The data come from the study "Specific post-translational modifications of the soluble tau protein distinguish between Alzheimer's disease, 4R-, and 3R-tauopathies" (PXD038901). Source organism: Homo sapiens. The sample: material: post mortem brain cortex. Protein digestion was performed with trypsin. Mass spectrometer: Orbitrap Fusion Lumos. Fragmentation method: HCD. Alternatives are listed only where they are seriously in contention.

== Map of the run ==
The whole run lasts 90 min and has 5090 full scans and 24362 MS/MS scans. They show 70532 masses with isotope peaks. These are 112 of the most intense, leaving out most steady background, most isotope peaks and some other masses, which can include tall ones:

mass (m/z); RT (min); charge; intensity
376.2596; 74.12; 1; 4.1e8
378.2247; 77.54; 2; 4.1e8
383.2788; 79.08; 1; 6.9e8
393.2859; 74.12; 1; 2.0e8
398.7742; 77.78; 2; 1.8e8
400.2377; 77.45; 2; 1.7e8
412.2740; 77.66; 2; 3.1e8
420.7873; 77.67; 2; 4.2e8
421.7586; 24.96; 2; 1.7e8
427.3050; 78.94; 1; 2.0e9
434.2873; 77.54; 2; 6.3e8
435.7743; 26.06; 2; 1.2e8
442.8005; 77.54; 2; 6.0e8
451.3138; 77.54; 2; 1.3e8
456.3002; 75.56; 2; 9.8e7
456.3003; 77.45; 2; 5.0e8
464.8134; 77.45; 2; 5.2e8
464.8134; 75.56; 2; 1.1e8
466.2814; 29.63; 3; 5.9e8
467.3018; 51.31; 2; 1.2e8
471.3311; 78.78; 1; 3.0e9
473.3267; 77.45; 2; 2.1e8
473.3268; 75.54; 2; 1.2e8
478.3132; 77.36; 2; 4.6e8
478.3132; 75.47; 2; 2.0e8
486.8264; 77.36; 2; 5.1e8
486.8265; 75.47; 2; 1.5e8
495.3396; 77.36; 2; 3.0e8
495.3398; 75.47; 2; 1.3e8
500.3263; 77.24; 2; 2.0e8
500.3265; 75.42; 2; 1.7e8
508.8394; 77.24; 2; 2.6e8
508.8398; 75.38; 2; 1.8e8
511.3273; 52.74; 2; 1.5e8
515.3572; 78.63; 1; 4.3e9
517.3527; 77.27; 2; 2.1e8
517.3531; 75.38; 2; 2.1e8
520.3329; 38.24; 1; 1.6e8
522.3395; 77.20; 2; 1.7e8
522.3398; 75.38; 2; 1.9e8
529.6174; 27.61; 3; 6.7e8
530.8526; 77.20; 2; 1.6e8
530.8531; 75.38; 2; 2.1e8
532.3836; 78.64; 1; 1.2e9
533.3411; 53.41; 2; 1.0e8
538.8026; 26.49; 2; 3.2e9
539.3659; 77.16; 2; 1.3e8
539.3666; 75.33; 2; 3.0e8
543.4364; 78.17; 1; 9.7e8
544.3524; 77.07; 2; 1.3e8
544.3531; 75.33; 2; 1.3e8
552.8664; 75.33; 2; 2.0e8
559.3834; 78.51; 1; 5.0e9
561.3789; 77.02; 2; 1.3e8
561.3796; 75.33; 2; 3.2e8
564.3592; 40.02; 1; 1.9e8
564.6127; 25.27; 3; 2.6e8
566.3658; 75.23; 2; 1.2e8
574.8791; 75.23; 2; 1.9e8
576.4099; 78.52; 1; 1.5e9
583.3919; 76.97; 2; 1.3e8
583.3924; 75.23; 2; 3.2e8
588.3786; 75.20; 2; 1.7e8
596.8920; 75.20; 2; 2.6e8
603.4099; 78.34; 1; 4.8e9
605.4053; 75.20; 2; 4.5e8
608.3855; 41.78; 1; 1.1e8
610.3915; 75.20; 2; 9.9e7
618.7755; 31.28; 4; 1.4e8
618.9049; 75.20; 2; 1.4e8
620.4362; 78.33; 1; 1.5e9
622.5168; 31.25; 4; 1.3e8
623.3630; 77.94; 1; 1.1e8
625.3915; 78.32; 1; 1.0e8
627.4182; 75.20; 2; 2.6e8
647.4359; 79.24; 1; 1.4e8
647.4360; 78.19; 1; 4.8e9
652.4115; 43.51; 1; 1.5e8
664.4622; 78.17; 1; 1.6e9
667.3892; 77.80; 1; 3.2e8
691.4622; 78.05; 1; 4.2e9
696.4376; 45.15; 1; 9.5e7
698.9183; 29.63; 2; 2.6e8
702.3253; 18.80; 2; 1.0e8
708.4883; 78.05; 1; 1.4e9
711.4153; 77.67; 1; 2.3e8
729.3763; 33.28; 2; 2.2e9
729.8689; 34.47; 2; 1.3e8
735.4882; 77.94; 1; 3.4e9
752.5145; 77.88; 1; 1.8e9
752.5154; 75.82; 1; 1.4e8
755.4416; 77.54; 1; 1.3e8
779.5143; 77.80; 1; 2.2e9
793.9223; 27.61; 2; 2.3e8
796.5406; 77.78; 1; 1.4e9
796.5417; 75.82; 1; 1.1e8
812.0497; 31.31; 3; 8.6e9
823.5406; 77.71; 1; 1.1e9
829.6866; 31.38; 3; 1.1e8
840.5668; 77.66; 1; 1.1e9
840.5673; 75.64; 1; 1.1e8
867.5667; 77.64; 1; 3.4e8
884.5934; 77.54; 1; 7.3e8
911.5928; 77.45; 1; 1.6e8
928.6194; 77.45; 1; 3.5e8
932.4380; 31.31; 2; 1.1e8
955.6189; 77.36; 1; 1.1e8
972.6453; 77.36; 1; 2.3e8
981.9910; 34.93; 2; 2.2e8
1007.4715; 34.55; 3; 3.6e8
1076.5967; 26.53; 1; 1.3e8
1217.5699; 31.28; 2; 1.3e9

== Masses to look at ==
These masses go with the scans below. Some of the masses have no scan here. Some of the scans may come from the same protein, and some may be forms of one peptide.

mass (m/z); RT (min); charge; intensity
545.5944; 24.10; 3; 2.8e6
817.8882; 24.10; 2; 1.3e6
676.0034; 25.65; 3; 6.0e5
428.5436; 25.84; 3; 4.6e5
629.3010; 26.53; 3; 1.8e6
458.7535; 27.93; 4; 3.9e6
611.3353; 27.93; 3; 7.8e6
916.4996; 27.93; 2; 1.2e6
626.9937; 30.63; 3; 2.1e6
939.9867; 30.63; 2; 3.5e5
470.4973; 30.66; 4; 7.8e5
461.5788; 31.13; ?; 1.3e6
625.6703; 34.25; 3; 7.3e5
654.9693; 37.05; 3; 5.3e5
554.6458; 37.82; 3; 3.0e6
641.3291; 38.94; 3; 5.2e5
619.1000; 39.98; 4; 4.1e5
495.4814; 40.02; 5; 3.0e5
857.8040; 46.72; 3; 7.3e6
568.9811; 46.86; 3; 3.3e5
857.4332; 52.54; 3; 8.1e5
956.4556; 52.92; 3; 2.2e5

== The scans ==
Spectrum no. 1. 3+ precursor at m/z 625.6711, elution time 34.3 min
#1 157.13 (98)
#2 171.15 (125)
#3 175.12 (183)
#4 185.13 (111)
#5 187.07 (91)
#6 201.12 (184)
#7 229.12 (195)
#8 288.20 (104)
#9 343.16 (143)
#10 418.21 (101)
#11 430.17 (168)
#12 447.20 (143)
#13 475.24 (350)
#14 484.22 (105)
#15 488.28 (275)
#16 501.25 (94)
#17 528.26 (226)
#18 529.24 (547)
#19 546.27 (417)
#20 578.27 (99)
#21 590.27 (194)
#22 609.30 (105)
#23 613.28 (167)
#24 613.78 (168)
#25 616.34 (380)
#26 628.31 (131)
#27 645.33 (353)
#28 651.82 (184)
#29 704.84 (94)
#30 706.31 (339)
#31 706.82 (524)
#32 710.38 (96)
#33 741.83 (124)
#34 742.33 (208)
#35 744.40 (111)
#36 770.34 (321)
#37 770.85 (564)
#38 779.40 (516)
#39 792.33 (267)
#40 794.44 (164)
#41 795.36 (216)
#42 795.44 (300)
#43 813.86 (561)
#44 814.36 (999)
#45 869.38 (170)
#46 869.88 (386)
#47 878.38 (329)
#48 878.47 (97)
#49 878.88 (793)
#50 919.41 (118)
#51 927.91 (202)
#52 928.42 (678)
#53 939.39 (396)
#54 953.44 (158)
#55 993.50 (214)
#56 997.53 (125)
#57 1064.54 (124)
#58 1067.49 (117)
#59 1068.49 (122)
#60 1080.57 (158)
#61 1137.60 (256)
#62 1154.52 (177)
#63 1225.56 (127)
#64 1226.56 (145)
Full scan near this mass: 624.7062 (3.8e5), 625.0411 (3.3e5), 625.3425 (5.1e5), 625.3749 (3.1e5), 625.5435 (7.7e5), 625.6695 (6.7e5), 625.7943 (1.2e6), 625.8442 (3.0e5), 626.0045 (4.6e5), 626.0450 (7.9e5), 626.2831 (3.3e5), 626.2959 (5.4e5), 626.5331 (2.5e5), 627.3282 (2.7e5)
Top hit: AKEPTK[+43.0058]LADVYQAELR - 20% or AK[+43.0058]EPTKLADVYQAELR - 10% or [+43.0058]-AKEPTKLADVYQAELR - 10%
Fragment annotation for the leading candidate: 175.12 is y1, 288.20 is y2, 488.28 is y4, 616.34 is y5, 779.40 is y6, 878.47 is y7, 993.50 is y8, 1064.54 is y9, 997.53 is b9, 794.44 is b7-NH3

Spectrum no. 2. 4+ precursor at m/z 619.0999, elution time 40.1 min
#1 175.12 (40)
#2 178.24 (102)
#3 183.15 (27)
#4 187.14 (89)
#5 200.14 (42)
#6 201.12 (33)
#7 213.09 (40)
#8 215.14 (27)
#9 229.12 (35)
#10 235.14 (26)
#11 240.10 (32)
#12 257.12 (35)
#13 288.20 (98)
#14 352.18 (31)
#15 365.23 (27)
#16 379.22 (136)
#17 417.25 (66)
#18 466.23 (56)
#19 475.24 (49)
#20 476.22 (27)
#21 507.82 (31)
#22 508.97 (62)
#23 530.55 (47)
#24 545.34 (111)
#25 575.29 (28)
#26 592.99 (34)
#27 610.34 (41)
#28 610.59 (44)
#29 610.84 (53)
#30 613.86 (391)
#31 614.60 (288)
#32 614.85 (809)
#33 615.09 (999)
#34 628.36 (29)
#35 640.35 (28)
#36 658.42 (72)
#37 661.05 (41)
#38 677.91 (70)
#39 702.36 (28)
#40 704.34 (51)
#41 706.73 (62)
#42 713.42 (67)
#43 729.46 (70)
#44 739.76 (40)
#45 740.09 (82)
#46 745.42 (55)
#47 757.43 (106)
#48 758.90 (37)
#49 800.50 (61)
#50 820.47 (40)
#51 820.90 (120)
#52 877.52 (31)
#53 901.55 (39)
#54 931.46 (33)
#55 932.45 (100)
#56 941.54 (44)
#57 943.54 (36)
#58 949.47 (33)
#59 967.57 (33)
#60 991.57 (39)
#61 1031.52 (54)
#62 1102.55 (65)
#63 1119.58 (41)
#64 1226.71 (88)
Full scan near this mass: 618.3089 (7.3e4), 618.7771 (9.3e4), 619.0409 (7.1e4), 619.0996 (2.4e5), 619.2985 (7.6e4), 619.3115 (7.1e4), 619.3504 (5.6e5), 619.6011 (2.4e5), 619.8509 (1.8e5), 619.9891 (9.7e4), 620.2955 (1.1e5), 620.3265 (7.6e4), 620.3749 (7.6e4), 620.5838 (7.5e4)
Top hit: QQVHVELDVAKPDLTAALKEIR - 99%
Fragment annotation: 175.12 is y1, 288.20 is y2, 417.25 is y3, 545.34 is y4, 658.42 is y5, 729.46 is y6, 365.23 is y6^2, 800.50 is y7, 901.55 is y8, 507.82 is y9^2, 1226.71 is y11, 613.86 is y11^2, 677.91 is y12^2, 713.42 is y13^2, 508.97 is y14^3, 820.47 is y15^2, 941.54 is y17^2, 661.05 is y18^3, 706.73 is y19^3, 739.76 is y20^3, 257.12 is b2, 949.47 is b8, 475.24 is b8^2, 1119.58 is b10, 240.10 is b2-NH3, 476.22 is b4-NH3, 575.29 is b5-NH3, 704.34 is b6-NH3, 352.18 is b6-H2O^2, 931.46 is b8-H2O, 932.45 is b8-NH3, 466.23 is b8-H2O^2, 1031.52 is b9-NH3, 1102.55 is b10-NH3, 614.60 is precursor-H2O^4, 614.85 is precursor-NH3^4, 187.14 is LT-CO internal, 200.14 is AK internal, 201.12 is VE-CO internal, 213.09 is PD internal, 215.14 is LT internal, 229.12 is VE internal, 615.09 is precursor-NH3^4 isotope, 740.09 is y20^3 isotope

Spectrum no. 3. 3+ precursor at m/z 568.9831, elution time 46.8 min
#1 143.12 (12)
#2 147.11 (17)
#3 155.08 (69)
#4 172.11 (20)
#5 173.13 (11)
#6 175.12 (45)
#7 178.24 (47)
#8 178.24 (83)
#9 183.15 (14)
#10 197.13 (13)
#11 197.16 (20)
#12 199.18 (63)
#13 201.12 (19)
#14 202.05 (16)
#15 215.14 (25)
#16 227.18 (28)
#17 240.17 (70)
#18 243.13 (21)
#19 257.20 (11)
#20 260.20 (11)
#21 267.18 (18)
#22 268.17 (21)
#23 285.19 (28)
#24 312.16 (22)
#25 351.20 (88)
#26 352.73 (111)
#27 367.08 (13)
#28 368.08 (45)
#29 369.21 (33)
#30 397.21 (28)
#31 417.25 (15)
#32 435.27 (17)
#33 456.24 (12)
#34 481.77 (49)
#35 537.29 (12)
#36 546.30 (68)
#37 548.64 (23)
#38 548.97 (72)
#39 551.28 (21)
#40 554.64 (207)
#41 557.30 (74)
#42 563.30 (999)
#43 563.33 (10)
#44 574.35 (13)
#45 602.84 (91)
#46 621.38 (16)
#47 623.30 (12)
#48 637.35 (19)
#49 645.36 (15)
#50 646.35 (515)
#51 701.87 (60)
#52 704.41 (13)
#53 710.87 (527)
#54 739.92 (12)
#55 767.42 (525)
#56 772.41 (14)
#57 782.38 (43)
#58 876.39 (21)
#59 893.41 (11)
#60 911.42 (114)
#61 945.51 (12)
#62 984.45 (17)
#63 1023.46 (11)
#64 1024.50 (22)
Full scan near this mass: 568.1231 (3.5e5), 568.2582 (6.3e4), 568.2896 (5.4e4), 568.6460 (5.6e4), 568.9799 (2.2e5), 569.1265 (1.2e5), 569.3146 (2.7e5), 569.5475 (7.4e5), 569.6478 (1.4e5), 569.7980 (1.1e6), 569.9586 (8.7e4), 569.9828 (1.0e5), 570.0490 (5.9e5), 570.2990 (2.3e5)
Top hit: [+43.0058]-KIESLEEEIRFLR - 85%
Fragment annotation: 175.12 is y1, 435.27 is y3, 352.73 is y5^2, 417.25 is y6^2, 481.77 is y7^2, 546.30 is y8^2, 602.84 is y9^2, 646.35 is y10^2, 710.87 is y11^2, 767.42 is y12^2, 172.11 is b1, 285.19 is b2, 574.35 is y4-NH3, 945.51 is y7-NH3, 537.29 is y8-H2O^2, 637.35 is y10-H2O^2, 701.87 is y11-H2O^2, 267.18 is b2-H2O, 268.17 is b2-NH3, 397.21 is b3-NH3, 984.45 is b8-NH3, 257.20 is a2, 563.30 is precursor-NH3^3, 173.13 is SL-CO internal, 201.12 is SL internal, 215.14 is IE-CO internal, 243.13 is IE internal

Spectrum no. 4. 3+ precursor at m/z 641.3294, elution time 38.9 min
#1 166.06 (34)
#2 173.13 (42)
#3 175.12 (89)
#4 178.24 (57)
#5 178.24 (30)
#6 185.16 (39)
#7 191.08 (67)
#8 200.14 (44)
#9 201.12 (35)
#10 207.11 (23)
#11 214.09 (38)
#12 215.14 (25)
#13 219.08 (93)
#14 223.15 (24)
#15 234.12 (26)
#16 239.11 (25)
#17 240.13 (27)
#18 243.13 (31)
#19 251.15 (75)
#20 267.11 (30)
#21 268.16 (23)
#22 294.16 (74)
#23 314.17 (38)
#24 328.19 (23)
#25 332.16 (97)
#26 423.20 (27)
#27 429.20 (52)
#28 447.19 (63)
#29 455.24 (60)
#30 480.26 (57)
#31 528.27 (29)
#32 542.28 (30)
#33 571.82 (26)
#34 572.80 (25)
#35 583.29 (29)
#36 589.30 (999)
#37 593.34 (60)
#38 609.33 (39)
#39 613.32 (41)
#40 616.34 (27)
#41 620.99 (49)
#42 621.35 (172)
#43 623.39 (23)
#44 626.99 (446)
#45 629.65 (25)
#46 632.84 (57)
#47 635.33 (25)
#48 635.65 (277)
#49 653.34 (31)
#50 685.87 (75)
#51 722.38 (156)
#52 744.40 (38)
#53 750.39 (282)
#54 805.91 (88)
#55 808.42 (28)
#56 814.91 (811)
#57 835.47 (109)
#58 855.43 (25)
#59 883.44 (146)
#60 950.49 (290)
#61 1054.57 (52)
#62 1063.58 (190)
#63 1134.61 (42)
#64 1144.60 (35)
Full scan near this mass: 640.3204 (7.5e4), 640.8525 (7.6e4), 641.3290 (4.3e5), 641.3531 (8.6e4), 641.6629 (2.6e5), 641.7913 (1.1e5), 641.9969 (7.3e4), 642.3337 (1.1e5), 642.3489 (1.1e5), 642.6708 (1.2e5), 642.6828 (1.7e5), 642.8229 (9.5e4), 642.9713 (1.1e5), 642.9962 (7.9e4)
Top hit: [+43.0058]-IHEEEVRELQEQLAR - 85%
Fragment annotation: 175.12 is y1, 616.34 is y5, 744.40 is y6, 571.82 is y9^2, 621.35 is y10^2, 685.87 is y11^2, 750.39 is y12^2, 814.91 is y13^2, 883.44 is y14^2, 589.30 is y14^3, 294.16 is b2, 423.20 is b3, 805.91 is y13-H2O^2, 635.33 is precursor-H2O^3, 635.65 is precursor-NH3^3

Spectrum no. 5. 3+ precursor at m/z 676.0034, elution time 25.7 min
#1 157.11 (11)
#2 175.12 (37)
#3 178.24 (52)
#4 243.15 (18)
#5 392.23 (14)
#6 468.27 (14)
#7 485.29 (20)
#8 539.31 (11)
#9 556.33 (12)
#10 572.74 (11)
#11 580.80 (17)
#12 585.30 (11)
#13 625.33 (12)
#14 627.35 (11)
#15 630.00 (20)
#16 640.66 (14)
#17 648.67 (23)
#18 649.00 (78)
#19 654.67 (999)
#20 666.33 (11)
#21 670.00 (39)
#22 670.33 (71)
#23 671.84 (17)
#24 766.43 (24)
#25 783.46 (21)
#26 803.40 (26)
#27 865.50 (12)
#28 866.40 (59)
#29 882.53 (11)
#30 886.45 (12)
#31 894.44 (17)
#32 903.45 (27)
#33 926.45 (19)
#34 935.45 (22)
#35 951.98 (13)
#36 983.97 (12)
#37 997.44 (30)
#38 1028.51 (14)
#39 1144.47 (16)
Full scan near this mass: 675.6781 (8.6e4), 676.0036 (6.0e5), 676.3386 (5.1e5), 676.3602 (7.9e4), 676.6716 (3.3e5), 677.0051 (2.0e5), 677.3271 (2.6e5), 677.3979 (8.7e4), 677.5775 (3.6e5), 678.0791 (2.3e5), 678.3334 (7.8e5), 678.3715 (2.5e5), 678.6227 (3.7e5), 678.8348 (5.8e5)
Top hit: RSYVSSGEMM[+15.9949]VGGLAPGRR - 80% or RSYVSSGEM[+15.9949]MVGGLAPGRR - 10%
Fragment annotation for the leading candidate: 175.12 is y1, 485.29 is y4, 243.15 is y4^2, 556.33 is y5, 783.46 is y8, 392.23 is y8^2, 882.53 is y9, 580.80 is y11^2, 935.45 is y18^2, 866.40 is b8, 997.44 is b9, 1144.47 is b10, 572.74 is b10^2, 926.45 is b18^2, 157.11 is y1-H2O, 468.27 is y4-NH3, 539.31 is y5-NH3, 766.43 is y8-NH3, 865.50 is y9-NH3, 903.45 is y18-CH4SO^2, 654.67 is precursor-CH4SO^3, 670.00 is precursor-H2O^3, 670.33 is precursor-NH3^3

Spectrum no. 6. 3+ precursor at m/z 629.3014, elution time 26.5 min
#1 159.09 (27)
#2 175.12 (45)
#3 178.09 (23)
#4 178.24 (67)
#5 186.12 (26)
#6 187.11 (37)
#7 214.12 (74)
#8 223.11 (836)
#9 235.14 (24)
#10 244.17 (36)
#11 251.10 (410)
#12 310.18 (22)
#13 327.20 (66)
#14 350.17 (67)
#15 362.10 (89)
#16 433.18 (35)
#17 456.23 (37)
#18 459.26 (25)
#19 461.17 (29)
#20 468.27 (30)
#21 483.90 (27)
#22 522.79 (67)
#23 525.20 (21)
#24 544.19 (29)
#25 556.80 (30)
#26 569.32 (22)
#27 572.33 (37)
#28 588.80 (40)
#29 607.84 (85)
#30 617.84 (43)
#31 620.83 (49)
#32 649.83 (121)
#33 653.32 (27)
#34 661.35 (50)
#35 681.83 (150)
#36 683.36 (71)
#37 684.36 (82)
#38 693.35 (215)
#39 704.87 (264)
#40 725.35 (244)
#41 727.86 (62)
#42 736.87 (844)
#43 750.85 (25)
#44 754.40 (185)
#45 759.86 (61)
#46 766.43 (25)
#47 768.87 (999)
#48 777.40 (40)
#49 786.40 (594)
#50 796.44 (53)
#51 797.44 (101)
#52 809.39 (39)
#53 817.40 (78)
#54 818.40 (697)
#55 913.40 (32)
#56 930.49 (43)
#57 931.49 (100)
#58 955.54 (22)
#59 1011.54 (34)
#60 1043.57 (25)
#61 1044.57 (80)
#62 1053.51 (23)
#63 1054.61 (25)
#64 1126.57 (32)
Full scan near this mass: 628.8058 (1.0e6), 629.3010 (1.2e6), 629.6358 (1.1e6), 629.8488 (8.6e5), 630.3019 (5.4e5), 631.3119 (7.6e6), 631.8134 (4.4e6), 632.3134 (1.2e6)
Top hit: SYVSSGEM[+15.9949]M[+15.9949]VGGLAPGRR - 90%
Fragment annotation: 175.12 is y1, 588.80 is y11^2, 653.32 is y12^2, 681.83 is y13^2, 725.35 is y14^2, 768.87 is y15^2, 818.40 is y16^2, 251.10 is b2, 350.17 is b3, 468.27 is y4-NH3, 766.43 is y8-NH3, 556.80 is y11-CH4SO^2, 649.83 is y13-CH4SO^2, 693.35 is y14-CH4SO^2, 736.87 is y15-CH4SO^2, 759.86 is y15-H2O^2, 786.40 is y16-CH4SO^2, 809.39 is y16-H2O^2, 223.11 is a2, 187.11 is VS internal, 214.12 is VGG internal, 327.20 is VGGL internal

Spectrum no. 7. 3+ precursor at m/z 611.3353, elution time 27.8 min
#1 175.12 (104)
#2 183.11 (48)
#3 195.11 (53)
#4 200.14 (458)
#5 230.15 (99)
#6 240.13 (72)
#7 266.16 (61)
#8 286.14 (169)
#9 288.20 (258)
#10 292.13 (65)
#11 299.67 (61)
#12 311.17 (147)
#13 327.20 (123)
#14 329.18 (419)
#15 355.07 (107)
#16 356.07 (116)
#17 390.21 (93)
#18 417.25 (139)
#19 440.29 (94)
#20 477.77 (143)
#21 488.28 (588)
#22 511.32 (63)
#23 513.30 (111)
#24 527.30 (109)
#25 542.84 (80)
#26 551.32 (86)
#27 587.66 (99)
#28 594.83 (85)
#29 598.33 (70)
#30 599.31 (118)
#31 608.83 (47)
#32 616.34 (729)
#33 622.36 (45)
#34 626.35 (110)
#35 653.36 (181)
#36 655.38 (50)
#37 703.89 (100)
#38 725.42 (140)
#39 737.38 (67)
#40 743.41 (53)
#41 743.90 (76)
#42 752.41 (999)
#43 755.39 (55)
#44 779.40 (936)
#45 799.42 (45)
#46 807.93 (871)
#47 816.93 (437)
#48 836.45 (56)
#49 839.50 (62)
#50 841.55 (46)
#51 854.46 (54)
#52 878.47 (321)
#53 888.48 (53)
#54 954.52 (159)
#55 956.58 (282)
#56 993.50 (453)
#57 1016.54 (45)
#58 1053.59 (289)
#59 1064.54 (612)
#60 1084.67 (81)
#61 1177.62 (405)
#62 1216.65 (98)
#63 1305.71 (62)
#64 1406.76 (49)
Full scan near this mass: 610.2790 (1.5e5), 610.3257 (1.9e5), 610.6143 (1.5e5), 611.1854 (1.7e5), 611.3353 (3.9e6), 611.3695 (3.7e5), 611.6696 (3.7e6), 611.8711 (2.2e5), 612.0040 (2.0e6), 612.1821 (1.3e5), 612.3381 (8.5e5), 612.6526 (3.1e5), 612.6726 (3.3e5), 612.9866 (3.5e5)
Top hit: AKEPTKLADVYQAELR - 99%
Fragment annotation: 175.12 is y1, 288.20 is y2, 417.25 is y3, 488.28 is y4, 616.34 is y5, 779.40 is y6, 390.21 is y6^2, 878.47 is y7, 993.50 is y8, 1064.54 is y9, 1177.62 is y10, 1305.71 is y11, 653.36 is y11^2, 1406.76 is y12, 703.89 is y12^2, 752.41 is y13^2, 816.93 is y14^2, 587.66 is y15^3, 200.14 is b2, 329.18 is b3, 655.38 is b6, 839.50 is b8, 954.52 is b9, 477.77 is b9^2, 1053.59 is b10, 527.30 is b10^2, 1216.65 is b11, 608.83 is b11^2, 598.33 is y5-H2O, 599.31 is y5-NH3, 299.67 is y5-H2O^2, 743.41 is y13-H2O^2, 743.90 is y13-NH3^2, 807.93 is y14-H2O^2, 183.11 is b2-NH3, 311.17 is b3-H2O, 230.15 is TK internal, 286.14 is ADV internal, 292.13 is YQ internal, 327.20 is PTK internal, 440.29 is PTKL internal, 511.32 is PTKLA internal, 626.35 is PTKLAD internal

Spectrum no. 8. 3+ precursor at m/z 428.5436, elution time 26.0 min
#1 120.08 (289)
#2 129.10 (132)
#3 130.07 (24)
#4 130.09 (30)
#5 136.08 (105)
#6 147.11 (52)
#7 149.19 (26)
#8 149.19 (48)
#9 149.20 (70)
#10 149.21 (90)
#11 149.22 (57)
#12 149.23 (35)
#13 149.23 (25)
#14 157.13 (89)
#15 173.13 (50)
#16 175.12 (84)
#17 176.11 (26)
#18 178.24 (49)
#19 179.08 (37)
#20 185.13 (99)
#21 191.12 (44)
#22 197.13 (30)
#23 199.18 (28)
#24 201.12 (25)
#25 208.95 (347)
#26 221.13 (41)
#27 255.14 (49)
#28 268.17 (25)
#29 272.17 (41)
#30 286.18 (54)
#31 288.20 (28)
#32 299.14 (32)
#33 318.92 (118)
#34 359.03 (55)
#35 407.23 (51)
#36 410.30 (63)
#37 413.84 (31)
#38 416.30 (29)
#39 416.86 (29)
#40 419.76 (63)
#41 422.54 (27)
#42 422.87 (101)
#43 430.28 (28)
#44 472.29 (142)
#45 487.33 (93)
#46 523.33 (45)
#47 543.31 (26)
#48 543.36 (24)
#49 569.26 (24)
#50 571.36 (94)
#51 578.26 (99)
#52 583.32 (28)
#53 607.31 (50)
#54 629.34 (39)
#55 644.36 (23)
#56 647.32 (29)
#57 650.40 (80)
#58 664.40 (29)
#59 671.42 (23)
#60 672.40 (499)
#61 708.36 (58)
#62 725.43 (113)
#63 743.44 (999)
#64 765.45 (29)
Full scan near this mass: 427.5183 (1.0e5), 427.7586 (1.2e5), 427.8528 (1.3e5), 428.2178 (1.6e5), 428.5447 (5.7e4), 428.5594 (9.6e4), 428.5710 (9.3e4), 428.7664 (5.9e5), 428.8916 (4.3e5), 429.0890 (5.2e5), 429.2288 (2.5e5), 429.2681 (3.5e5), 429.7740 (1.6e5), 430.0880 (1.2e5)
Top hit: unknown

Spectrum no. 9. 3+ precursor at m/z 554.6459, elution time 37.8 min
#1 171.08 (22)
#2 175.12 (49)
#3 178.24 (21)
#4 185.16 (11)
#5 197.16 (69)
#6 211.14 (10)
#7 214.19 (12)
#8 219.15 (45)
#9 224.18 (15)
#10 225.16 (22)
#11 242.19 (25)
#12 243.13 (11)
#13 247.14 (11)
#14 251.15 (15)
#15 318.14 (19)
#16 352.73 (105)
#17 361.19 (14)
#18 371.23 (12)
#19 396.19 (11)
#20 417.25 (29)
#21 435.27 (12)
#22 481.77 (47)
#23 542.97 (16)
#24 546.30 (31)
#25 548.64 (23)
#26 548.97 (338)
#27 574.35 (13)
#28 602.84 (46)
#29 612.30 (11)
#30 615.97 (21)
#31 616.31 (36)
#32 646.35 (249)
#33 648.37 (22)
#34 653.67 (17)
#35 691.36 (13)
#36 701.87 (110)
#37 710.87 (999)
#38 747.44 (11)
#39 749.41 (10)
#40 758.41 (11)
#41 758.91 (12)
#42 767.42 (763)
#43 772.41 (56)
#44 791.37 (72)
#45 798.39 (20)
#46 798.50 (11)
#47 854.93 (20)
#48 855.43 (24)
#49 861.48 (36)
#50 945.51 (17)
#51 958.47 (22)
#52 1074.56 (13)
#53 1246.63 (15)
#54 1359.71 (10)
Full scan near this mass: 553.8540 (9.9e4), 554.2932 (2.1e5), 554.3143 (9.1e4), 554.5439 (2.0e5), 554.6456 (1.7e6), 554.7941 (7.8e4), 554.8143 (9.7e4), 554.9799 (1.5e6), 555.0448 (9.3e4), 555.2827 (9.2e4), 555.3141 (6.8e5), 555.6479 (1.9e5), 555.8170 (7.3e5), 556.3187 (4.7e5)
Against scan 3, the neutral mass is about 43.01 Da lighter. The peaks in common include scan 3's y5^2, y6^2, y7^2, y8^2, y9^2, y10^2, y11^2 and y12^2. Moved by the same mass: that scan's b2 to 242.19.
Top hit: KIESLEEEIRFLR - 99%
Fragment annotation: 175.12 is y1, 435.27 is y3, 352.73 is y5^2, 417.25 is y6^2, 481.77 is y7^2, 546.30 is y8^2, 602.84 is y9^2, 646.35 is y10^2, 710.87 is y11^2, 767.42 is y12^2, 242.19 is b2, 371.23 is b3, 958.47 is b8, 574.35 is y4-NH3, 945.51 is y7-NH3, 1074.56 is y8-NH3, 701.87 is y11-H2O^2, 758.41 is y12-H2O^2, 758.91 is y12-NH3^2, 224.18 is b2-H2O, 225.16 is b2-NH3, 214.19 is a2, 548.64 is precursor-H2O^3, 548.97 is precursor-NH3^3, 243.13 is IE internal

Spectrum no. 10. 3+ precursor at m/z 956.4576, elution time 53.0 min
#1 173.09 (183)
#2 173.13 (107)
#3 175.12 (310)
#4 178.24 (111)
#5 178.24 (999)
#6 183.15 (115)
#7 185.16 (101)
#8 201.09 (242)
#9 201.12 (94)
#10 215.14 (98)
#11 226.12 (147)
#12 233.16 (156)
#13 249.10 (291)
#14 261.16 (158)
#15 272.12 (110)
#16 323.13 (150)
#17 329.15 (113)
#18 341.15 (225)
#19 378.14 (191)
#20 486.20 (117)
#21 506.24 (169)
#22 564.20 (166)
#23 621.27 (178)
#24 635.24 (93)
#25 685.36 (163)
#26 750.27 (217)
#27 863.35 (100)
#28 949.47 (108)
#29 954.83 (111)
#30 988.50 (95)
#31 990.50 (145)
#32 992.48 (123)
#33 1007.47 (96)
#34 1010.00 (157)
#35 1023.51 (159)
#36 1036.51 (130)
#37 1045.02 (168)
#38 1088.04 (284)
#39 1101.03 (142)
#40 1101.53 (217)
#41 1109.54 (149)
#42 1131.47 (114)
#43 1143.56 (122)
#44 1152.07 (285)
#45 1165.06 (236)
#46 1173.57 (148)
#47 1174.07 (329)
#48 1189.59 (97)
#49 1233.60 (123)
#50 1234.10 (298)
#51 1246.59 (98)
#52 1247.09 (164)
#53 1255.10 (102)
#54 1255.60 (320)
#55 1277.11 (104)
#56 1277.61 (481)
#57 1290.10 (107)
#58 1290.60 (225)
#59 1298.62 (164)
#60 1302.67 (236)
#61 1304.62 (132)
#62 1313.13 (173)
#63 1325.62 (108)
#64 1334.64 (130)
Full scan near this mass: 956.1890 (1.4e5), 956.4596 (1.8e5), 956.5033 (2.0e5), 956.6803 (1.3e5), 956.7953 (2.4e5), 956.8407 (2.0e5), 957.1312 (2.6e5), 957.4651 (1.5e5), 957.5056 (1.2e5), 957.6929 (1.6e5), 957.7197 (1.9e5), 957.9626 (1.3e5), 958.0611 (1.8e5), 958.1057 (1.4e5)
Top hit: EAASYQEALARLEEEGQSLK[+43.0058]DEMAR - 25%
Fragment annotation: 175.12 is y1, 506.24 is y4, 621.27 is y5, 992.48 is y8, 1045.02 is y18^2, 1109.54 is y19^2, 1173.57 is y20^2, 1255.10 is y21^2, 1298.62 is y22^2, 201.09 is b2, 272.12 is b3, 1036.51 is y18-NH3^2, 1101.03 is y19-NH3^2, 1165.06 is y20-NH3^2, 1246.59 is y21-NH3^2, 1290.10 is y22-NH3^2, 1325.62 is y23-NH3^2, 341.15 is b4-H2O, 173.09 is a2, 329.15 is QEA internal, 1101.53 is y19-NH3^2 isotope, 1174.07 is y20^2 isotope, 1247.09 is y21-NH3^2 isotope, 1290.60 is y22-NH3^2 isotope

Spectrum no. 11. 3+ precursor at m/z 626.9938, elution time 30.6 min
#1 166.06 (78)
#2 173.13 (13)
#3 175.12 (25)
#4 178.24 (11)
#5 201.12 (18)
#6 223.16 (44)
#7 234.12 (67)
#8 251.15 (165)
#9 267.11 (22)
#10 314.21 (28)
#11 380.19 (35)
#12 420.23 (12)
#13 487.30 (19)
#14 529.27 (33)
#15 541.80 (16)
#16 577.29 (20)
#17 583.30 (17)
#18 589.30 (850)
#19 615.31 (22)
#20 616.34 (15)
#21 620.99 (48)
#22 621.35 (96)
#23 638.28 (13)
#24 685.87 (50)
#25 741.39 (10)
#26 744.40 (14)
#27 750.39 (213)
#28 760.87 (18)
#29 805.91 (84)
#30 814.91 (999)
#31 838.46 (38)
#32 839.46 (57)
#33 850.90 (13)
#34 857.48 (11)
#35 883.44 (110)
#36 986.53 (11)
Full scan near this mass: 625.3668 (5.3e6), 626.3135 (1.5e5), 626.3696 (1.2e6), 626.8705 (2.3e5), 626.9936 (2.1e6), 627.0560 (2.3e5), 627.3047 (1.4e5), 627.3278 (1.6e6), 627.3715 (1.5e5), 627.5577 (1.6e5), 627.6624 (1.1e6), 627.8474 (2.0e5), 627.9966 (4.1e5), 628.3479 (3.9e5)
Against scan 4, this peptide measures about 43.01 Da lighter. Shared peaks include that scan's y5, y6, y10^2, y11^2, y12^2, y13^2, y14^2 and y14^3. Shifted by that mass: scan 4's b2 to 251.15, b3 to 380.19.
Top hit: IHEEEVRELQEQLAR - 99%
Fragment annotation: 175.12 is y1, 487.30 is y4, 616.34 is y5, 744.40 is y6, 857.48 is y7, 986.53 is y8, 621.35 is y10^2, 685.87 is y11^2, 750.39 is y12^2, 814.91 is y13^2, 883.44 is y14^2, 589.30 is y14^3, 251.15 is b2, 380.19 is b3, 638.28 is b5, 760.87 is b12^2, 741.39 is y12-H2O^2, 805.91 is y13-H2O^2, 223.16 is a2, 620.99 is precursor-H2O^3, 267.11 is HE internal

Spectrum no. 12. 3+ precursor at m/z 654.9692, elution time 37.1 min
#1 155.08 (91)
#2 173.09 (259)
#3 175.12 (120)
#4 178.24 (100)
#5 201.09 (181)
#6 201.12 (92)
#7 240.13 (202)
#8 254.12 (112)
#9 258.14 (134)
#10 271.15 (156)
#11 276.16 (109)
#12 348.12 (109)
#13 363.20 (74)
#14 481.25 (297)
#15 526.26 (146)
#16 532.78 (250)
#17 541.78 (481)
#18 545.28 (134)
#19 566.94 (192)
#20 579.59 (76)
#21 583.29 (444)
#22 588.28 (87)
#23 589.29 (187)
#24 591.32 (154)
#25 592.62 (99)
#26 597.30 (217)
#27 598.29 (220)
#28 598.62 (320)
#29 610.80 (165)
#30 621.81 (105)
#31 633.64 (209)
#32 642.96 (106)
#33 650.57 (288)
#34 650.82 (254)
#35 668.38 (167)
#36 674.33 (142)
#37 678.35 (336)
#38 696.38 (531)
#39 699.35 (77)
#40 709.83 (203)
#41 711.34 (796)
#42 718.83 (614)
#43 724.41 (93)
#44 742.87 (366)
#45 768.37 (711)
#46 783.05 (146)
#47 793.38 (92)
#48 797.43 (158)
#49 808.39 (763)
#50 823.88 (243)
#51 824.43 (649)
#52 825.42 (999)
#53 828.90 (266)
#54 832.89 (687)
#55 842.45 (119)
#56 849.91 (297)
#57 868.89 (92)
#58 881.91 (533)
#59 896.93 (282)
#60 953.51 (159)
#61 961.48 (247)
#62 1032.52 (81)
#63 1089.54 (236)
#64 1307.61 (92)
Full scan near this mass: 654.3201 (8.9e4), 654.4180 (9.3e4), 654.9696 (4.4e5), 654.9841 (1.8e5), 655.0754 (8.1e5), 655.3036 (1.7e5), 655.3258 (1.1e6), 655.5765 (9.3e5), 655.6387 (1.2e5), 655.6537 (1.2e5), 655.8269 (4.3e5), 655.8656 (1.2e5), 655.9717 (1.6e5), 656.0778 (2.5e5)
Top hit: AEM[+15.9949]MELNDRFASYIEK - 90%
Fragment annotation: 276.16 is y2, 621.81 is y10^2, 678.35 is y11^2, 742.87 is y12^2, 808.39 is y13^2, 881.91 is y14^2, 588.28 is y14^3, 201.09 is b2, 348.12 is b3, 258.14 is y2-H2O, 849.91 is y14-CH4SO^2, 173.09 is a2, 633.64 is precursor-CH4SO^3
Apparently also in the isolation window: NRPGSALEKEVESMGAHLNAYSTR/4 at m/z 655.08, with 175.12 is y1, 271.15 is b2, 363.20 is y3, 526.26 is y4, 583.29 is b6, 597.30 is y5, 696.38 is b7, 711.34 is y6, 824.43 is y7, 825.42 is b8, 953.51 is b9, 961.48 is y8, 1032.52 is y9, 1089.54 is y10, 1307.61 is y12

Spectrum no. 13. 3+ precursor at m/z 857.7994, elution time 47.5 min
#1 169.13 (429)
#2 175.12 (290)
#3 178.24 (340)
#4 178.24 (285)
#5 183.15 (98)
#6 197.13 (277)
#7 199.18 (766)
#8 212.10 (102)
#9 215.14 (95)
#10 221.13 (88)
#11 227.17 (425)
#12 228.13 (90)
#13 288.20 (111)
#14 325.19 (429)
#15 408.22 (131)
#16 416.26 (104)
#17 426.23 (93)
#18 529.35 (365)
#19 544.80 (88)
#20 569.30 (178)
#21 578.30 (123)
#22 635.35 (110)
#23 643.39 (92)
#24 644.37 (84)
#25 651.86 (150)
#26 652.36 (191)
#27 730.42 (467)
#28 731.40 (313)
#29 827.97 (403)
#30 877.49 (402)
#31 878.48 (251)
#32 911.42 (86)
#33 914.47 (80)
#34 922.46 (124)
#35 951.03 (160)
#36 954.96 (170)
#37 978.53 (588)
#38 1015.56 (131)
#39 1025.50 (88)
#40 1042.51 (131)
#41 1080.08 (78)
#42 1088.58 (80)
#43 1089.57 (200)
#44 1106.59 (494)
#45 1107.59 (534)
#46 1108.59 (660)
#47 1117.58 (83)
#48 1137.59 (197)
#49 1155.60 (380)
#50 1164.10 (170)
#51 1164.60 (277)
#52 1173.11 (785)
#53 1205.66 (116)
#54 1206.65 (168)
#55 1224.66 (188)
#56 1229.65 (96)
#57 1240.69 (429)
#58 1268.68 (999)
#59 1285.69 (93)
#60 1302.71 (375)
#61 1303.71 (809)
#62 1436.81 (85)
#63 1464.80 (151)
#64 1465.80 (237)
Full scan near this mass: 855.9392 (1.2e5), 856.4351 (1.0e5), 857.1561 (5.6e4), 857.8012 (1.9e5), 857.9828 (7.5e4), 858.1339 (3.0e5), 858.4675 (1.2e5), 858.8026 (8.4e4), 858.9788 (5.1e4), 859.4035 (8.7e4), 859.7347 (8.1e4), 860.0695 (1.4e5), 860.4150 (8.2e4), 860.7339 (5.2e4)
Top hit: LLEGEENRITIPVQ[+0.9840]TFSNLQIR - 85%
Fragment annotation: 175.12 is y1, 288.20 is y2, 416.26 is y3, 529.35 is y4, 643.39 is y5, 730.42 is y6, 877.49 is y7, 978.53 is y8, 1107.59 is y9, 1206.65 is y10, 1303.71 is y11, 652.36 is y11^2, 951.03 is y16^2, 1015.56 is y17^2, 1080.08 is y18^2, 1108.59 is y19^2, 1173.11 is y20^2, 1229.65 is y21^2, 227.17 is b2, 1155.60 is b10, 578.30 is b10^2, 1268.68 is b11, 1464.80 is b13, 1089.57 is y9-H2O, 1285.69 is y11-H2O, 1164.10 is y20-H2O^2, 1164.60 is y20-NH3^2, 1137.59 is b10-H2O, 569.30 is b10-H2O^2, 199.18 is a2, 1240.69 is a11, 1436.81 is a13, 169.13 is PV-CO internal, 197.13 is PV internal, 215.14 is IT internal, 228.13 is NL internal, 1465.80 is b13 isotope

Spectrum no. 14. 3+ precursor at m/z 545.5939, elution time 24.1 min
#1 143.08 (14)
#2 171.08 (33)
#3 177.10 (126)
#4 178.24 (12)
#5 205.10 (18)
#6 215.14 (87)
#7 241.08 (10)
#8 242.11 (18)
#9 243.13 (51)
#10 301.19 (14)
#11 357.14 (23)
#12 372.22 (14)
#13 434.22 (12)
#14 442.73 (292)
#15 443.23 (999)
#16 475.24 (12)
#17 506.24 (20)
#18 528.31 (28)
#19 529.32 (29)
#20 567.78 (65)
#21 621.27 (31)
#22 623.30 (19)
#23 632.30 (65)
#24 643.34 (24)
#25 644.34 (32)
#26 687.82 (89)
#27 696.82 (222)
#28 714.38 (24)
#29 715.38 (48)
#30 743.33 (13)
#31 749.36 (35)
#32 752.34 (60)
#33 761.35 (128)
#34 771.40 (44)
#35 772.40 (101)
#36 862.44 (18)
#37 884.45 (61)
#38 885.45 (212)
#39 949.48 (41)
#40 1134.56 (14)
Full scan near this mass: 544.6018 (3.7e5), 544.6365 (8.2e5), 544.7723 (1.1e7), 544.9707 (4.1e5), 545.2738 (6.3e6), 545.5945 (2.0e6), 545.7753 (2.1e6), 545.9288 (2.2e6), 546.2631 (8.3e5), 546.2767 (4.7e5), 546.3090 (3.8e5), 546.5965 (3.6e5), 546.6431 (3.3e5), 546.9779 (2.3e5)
Top hit: LEEEGQSLKDEMAR - 99%
Fragment annotation: 506.24 is y4, 621.27 is y5, 749.36 is y6, 862.44 is y7, 949.48 is y8, 475.24 is y8^2, 1134.56 is y10, 567.78 is y10^2, 632.30 is y11^2, 696.82 is y12^2, 761.35 is y13^2, 243.13 is b2, 623.30 is y11-H2O^2, 687.82 is y12-H2O^2, 752.34 is y13-H2O^2, 215.14 is a2

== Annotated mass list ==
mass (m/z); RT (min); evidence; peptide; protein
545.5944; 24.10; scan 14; LEEEGQSLKDEMAR; GFAP
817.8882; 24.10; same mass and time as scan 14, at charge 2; LEEEGQSLKDEMAR; GFAP
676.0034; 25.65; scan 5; RSYVSSGEMM[+15.9949]VGGLAPGRR (site uncertain); GFAP
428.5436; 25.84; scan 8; unassigned; -
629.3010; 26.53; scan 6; SYVSSGEM[+15.9949]M[+15.9949]VGGLAPGRR; GFAP
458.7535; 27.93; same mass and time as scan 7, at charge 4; AKEPTKLADVYQAELR; GFAP
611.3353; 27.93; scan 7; AKEPTKLADVYQAELR; GFAP
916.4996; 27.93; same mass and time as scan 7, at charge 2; AKEPTKLADVYQAELR; GFAP
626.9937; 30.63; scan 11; IHEEEVRELQEQLAR; GFAP
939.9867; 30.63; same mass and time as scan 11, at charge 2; IHEEEVRELQEQLAR; GFAP
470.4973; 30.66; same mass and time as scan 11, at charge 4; IHEEEVRELQEQLAR; GFAP
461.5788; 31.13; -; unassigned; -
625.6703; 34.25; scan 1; AKEPTK[+43.0058]LADVYQAELR (only a guess); GFAP, if the peptide is right
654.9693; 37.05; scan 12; AEM[+15.9949]MELNDRFASYIEK; GFAP
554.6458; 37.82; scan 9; KIESLEEEIRFLR; GFAP
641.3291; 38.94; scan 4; [+43.0058]-IHEEEVRELQEQLAR; GFAP
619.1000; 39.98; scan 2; QQVHVELDVAKPDLTAALKEIR; GFAP
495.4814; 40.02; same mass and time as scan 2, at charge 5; QQVHVELDVAKPDLTAALKEIR; GFAP
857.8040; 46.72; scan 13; LLEGEENRITIPVQ[+0.9840]TFSNLQIR; GFAP
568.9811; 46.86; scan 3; [+43.0058]-KIESLEEEIRFLR; GFAP
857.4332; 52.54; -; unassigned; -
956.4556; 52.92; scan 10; EAASYQEALARLEEEGQSLK[+43.0058]DEMAR (only a guess); GFAP, if the peptide is right

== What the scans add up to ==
- Scans 2, 3, 4, 5, 6, 7, 9, 11, 12, 13 and 14: 9 peptides of Glial fibrillary acidic protein (GFAP, P14136). These scans cover residues 12-30, 71-86, 106-121, 189-201, 203-239, 331-344 and 369-390 of its 432 residues. Scans 1 and 10 may belong here too.